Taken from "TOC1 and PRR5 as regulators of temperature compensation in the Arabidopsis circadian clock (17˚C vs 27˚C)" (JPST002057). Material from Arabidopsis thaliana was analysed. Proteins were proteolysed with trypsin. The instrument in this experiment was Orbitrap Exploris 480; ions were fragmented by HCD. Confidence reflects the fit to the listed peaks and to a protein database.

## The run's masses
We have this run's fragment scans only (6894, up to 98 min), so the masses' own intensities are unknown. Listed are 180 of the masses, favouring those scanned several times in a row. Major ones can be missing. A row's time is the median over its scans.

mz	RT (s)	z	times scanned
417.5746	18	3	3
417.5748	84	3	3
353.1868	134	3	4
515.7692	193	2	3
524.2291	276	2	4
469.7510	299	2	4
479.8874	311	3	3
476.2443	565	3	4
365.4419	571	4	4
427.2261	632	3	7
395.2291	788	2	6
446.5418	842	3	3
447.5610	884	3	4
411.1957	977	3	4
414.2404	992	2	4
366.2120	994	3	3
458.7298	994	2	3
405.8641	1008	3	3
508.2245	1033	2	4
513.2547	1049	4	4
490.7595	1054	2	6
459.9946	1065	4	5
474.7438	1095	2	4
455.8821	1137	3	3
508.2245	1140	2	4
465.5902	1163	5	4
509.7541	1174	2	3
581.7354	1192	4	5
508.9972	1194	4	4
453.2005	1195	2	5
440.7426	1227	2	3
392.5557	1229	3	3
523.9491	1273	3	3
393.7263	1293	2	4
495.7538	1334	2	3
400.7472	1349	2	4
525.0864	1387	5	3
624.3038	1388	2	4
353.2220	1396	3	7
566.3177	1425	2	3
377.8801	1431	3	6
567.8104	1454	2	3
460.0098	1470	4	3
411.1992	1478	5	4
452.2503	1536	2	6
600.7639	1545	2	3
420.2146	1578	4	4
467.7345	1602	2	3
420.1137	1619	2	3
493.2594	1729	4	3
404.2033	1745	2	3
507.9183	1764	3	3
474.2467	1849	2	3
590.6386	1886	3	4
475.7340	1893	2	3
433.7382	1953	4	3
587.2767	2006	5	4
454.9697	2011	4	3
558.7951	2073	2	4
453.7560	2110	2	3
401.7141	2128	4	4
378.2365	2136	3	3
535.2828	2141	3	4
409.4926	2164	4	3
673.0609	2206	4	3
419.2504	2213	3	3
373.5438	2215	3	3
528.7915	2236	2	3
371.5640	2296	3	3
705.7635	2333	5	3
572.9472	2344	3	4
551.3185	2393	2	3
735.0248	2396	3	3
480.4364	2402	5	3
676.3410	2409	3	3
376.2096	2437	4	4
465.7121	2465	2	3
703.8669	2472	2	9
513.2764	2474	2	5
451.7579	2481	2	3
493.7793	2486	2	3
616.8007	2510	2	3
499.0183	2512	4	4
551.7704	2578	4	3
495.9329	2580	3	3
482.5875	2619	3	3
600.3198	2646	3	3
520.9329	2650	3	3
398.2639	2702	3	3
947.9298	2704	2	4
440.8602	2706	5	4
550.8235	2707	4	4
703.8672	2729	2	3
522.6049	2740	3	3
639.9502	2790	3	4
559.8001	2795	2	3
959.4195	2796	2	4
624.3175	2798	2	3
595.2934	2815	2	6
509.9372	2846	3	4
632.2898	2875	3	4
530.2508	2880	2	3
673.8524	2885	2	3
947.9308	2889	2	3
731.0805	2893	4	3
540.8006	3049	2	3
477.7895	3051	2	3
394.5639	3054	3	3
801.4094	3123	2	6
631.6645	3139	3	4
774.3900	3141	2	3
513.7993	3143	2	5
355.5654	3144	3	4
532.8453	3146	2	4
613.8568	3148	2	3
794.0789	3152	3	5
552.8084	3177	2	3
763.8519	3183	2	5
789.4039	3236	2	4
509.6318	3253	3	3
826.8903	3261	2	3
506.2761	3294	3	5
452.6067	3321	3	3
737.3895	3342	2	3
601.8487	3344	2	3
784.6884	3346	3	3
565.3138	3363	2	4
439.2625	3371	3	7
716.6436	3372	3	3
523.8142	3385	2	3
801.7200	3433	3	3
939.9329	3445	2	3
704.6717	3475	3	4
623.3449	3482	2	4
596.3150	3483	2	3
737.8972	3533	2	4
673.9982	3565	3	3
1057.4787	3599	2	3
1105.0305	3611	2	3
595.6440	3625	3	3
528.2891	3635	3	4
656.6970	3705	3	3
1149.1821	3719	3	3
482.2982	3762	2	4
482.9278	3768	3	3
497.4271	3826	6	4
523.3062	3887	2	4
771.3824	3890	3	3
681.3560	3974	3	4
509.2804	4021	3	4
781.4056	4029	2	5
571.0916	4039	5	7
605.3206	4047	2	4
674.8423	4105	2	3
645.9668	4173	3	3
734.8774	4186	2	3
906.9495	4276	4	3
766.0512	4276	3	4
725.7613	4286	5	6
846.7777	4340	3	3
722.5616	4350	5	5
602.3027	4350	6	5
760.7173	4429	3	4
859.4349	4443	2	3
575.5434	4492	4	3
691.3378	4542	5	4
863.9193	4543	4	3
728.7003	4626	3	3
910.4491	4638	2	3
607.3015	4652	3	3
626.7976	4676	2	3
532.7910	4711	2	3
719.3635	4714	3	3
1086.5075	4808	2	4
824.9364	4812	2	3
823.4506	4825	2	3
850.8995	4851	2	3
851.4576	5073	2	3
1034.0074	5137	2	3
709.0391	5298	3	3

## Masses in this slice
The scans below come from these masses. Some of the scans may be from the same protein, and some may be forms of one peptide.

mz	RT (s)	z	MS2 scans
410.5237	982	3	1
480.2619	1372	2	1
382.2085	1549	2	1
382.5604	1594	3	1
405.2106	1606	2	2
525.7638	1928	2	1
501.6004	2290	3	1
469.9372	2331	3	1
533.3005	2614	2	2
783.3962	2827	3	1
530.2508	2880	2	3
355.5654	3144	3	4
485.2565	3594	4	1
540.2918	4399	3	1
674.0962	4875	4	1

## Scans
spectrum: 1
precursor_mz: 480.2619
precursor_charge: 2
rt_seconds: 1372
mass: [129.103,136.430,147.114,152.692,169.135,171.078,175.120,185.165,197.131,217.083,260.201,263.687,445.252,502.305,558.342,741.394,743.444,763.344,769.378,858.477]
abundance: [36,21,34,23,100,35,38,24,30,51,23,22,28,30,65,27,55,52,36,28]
Putative IDs:
* TDLQNQLK | very high
Peak identities: y1-H2O (129.103) | y1 (147.114) | b2 (217.083) | y2 (260.201) | y4 (502.305) | y6 (743.444) | y7 (858.477)

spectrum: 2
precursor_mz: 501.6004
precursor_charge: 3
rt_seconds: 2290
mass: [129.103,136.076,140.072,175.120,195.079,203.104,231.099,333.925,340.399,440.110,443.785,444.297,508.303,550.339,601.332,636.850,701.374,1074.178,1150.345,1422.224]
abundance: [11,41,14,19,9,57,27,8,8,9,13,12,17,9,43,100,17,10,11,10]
Putative IDs:
* TEAGEETLVEIRR | very high
Peak identities: y1 (175.120) | a2 (203.104) | b2 (231.099) | y7^2 (443.785) | y3 (444.297) | y8^2 (508.303) | y10^2 (601.332) | y11^2 (636.850) | y12^2 (701.374)

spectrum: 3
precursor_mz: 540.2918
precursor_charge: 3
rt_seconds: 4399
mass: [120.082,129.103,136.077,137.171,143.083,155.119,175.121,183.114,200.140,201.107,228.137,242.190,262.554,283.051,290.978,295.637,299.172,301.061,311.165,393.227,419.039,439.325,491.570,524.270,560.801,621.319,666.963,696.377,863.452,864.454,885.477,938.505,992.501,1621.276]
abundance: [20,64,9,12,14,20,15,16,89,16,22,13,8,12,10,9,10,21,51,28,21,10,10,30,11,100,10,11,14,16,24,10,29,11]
Putative IDs:
* NLASLKEEIPMAFR | very high
Peak identities: imm(F) (120.082) | y1 (175.121) | a2 (200.140) | b2 (228.137) | internal-LK (242.190) | b3 (299.172) | y5^2 (311.165) | y3 (393.227) | y4 (524.270) | y9^2 (560.801) | y5 (621.319) | y12^2 (696.377) | y7 (863.452) | b8 (885.477) | y8 (992.501)

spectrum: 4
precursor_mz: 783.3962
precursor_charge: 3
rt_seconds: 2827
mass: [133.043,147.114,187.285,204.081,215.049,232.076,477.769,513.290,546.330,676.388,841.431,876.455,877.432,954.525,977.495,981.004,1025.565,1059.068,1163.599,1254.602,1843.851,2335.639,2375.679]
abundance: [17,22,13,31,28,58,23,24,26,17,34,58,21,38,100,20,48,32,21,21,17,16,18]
Putative IDs:
* AC[+57.0215]GVTRPVIAC[+57.0215]SVTSNEASQLK | high
Peak identities: imm(C(cam)) (133.043) | y1 (147.114) | a2 (204.081) | b2 (232.076) | b9^2 (477.769) | b10^2 (513.290) | y5 (546.330) | b8 (841.431) | y8 (876.455) | b9 (954.525) | y9 (977.495) | y18^2 (981.004) | b10 (1025.565) | y20^2 (1059.068) | y11 (1163.599) | b12-H2O (1254.602)

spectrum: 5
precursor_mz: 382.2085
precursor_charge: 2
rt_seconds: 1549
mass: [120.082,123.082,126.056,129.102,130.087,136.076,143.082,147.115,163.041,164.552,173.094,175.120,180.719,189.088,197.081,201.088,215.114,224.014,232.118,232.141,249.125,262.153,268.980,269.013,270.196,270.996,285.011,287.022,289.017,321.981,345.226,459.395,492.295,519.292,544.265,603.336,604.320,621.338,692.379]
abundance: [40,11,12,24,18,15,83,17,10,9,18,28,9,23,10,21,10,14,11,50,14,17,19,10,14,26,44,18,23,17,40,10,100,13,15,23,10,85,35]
Putative IDs:
* AAEFLGR | very high
Peak identities: imm(F) (120.082) | b2 (143.082) | internal-AE-CO (173.094) | y1 (175.120) | internal-AE (201.088) | y2-NH3 (215.114) | y2 (232.141) | y3 (345.226) | y4 (492.295) | y5 (621.338) | y6 (692.379)

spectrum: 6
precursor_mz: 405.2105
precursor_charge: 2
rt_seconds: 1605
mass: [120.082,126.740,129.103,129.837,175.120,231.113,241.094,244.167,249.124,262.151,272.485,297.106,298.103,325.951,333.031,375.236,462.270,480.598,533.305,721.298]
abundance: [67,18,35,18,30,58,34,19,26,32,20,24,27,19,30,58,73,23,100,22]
Putative IDs:
* EFASLSR | very high
Peak identities: imm(F) (120.082) | y1 (175.120) | a2 (249.124) | y2 (262.151) | y3 (375.236) | y4 (462.270) | y5 (533.305)

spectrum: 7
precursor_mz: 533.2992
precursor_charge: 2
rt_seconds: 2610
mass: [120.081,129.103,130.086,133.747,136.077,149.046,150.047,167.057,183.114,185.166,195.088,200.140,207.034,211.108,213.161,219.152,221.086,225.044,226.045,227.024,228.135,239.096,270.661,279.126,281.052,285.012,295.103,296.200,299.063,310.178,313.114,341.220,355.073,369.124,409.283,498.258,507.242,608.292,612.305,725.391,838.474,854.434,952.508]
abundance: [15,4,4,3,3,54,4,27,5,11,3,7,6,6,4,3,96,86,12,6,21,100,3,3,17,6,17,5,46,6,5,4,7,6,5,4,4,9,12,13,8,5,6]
Putative IDs:
* LNLINSTYK | high
Peak identities: y1-H2O (129.103) | y1-NH3 (130.086) | imm(Y) (136.077) | a2 (200.140) | b2-NH3 (211.108) | b2 (228.135) | y2 (310.178) | b3 (341.220) | y4 (498.258) | y5 (612.305) | y6 (725.391) | y7 (838.474) | y8 (952.508)

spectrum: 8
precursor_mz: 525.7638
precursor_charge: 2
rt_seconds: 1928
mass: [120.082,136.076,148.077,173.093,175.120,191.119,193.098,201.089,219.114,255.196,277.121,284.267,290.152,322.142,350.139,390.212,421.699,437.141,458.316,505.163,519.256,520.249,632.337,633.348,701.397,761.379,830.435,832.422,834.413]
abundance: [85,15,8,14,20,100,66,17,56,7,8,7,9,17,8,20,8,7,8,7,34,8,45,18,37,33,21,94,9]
Putative IDs:
* AFAELESQR | very high
Peak identities: imm(F) (120.082) | internal-AE-CO (173.093) | y1 (175.120) | a2 (191.119) | internal-AE (201.089) | b2 (219.114) | b3 (290.152) | y3 (390.212) | y4 (519.256) | y5 (632.337) | y6 (761.379) | y7 (832.422)

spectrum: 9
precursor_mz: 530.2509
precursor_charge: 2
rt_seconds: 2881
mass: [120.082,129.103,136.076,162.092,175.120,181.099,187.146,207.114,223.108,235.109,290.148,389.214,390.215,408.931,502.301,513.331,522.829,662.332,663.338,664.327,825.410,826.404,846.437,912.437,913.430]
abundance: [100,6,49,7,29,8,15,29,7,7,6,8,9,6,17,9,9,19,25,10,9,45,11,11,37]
Putative IDs:
* FSYC[+57.0215]LVDR | very high
Peak identities: imm(F) (120.082) | imm(Y) (136.076) | y1 (175.120) | a2 (207.114) | b2 (235.109) | y2 (290.148) | y3 (389.214) | y4 (502.301) | y5 (662.332) | y7 (912.437)

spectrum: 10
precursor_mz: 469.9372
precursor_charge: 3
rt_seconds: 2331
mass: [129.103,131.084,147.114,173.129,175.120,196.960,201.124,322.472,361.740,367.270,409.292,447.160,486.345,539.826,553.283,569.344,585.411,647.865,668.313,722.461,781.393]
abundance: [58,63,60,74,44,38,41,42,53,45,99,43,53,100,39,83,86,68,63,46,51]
Putative IDs:
* ISETGPTHVLVVR | very high
Peak identities: a2 (173.129) | y1 (175.120) | b2 (201.124) | y6^2 (361.740) | y4 (486.345) | y10^2 (539.826) | y5 (585.411) | y12^2 (647.865) | y6 (722.461)

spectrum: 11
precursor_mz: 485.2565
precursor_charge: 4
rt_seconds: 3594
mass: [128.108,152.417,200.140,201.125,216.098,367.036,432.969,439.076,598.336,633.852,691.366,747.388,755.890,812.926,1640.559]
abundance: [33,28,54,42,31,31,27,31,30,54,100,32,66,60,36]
Putative IDs:
* VTNLEDASEHIGEVLRR | high
Peak identities: b2 (201.125) | internal-TN (216.098) | y10^2 (598.336) | y11^2 (633.852) | y12^2 (691.366) | y13^2 (755.890)

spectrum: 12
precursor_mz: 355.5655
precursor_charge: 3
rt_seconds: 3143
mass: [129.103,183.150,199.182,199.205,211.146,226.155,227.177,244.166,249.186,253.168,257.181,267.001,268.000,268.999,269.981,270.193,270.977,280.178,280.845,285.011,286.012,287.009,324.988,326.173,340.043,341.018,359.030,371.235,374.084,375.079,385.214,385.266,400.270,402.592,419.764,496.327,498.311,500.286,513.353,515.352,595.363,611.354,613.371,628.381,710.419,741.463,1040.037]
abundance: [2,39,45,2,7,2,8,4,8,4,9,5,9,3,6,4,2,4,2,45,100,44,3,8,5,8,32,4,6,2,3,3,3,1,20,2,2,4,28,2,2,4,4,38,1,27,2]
Putative IDs:
* LLPLDLRPK | very high
Peak identities: y1-H2O (129.103) | a2 (199.182) | y2-H2O (226.155) | b2 (227.177) | y2 (244.166) | y4^2 (257.181) | y7^3 (280.178) | internal-PLD (326.173) | y6^2 (371.235) | y3 (400.270) | y7^2 (419.764) | y4-NH3 (496.327) | y4 (513.353) | internal-PLDLR (595.363) | y5-NH3 (611.354) | y5 (628.381) | y6 (741.463)

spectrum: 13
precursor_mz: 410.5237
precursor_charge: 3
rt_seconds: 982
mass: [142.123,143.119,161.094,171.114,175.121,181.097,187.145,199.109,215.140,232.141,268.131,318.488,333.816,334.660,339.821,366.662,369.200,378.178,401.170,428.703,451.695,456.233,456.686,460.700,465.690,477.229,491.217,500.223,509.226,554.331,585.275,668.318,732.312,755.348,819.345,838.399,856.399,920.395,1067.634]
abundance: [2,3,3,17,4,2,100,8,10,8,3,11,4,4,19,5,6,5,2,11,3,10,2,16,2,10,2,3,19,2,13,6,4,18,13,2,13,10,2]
Putative IDs: unassigned
A peptide near this m/z would explain some peaks: TLPTSM[+15.9949]ESHGR (3+), giving y1 (175.121) | b2 (215.140) | y2 (232.141) | y3 (369.200) | y4 (456.233) | y5 (585.275) | y6 (732.312) | y7 (819.345) | y8 (920.395)

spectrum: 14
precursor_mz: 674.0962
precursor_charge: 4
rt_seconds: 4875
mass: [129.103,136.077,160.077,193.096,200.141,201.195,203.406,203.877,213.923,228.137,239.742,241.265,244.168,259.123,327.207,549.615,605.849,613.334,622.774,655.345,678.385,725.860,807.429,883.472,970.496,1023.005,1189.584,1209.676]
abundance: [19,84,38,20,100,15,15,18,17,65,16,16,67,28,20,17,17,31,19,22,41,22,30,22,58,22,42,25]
Putative IDs:
* NIVEQAAIRDVQEASVYEGYTLPK | high
Peak identities: y1-H2O (129.103) | imm(Y) (136.077) | a2 (200.141) | b2 (228.137) | y2 (244.168) | b3 (327.207) | b6 (655.345) | y6 (678.385) | y7 (807.429) | y8 (970.496) | b11 (1209.676)

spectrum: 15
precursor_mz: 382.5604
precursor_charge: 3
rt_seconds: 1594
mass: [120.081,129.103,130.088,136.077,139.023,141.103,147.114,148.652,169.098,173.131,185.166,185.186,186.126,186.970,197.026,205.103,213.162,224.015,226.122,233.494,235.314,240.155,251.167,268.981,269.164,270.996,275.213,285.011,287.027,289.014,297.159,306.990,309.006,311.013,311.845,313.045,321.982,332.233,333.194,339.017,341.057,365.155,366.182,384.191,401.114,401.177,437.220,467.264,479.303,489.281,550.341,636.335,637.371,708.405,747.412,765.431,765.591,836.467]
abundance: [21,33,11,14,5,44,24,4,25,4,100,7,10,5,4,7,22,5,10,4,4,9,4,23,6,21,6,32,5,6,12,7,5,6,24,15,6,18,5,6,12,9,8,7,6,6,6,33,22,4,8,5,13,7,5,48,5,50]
Putative IDs:
* VIPAGASAFGKK | very high
Peak identities: imm(F) (120.081) | y1-H2O (129.103) | y1-NH3 (130.088) | internal-PA-CO (141.103) | y1 (147.114) | internal-PA (169.098) | a2 (185.166) | internal-GK (186.126) | b2 (213.162) | internal-PAG (226.122) | y4^2 (240.155) | y2 (275.213) | internal-PAGA (297.159) | y10^3 (311.845) | y3 (332.233) | internal-FGK (333.194) | internal-PAGAS (384.191) | y10^2 (467.264) | y4 (479.303) | y5 (550.341) | y6 (637.371) | y7 (708.405) | y8-H2O (747.412) | y8 (765.431) | y9 (836.467)

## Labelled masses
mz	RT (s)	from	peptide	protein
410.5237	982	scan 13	unassigned	-
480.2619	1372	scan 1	TDLQNQLK	RPL35D
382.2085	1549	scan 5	AAEFLGR	EIF4G
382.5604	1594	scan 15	VIPAGASAFGKK	RPS11C
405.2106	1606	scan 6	EFASLSR	EIF4G
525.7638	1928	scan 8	AFAELESQR	FRL3
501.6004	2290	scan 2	TEAGEETLVEIRR	EIF4G
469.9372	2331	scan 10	ISETGPTHVLVVR	SUA
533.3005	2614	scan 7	LNLINSTYK	atpF
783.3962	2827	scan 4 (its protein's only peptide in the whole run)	AC[+57.0215]GVTRPVIAC[+57.0215]SVTSNEASQLK	Ribosomal protein L7Ae/L30e/S12e/Gadd45 family protein (F4K455) (rests on one peptide)
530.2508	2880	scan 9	FSYC[+57.0215]LVDR	APF2 (or a close relative)
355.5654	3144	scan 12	LLPLDLRPK	RPL35D (or a close relative)
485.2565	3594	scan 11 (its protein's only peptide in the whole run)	VTNLEDASEHIGEVLRR	NUG2 (rests on one peptide)
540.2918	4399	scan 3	NLASLKEEIPMAFR	FRL3
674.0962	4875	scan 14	NIVEQAAIRDVQEASVYEGYTLPK	RPS26A (or a close relative)

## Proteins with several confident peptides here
- Scans 1 and 12: 2 peptides of Large ribosomal subunit protein uL29w (RPL35D, Q9LZ41). These scans cover residues 15-22 and 78-86 of its 123 residues. 1 of the peptides could also come from a close relative.
- Scans 2, 5 and 6: 3 peptides of Eukaryotic translation initiation factor 4G (EIF4G, Q76E23). These scans cover residues 1499-1505, 1636-1642 and 1691-1703 of its 1727 residues.
- Scans 3 and 8: 2 peptides of FRIGIDA-like protein 3 (FRL3, Q67ZB3). These scans cover residues 24-32 and 197-210 of its 558 residues.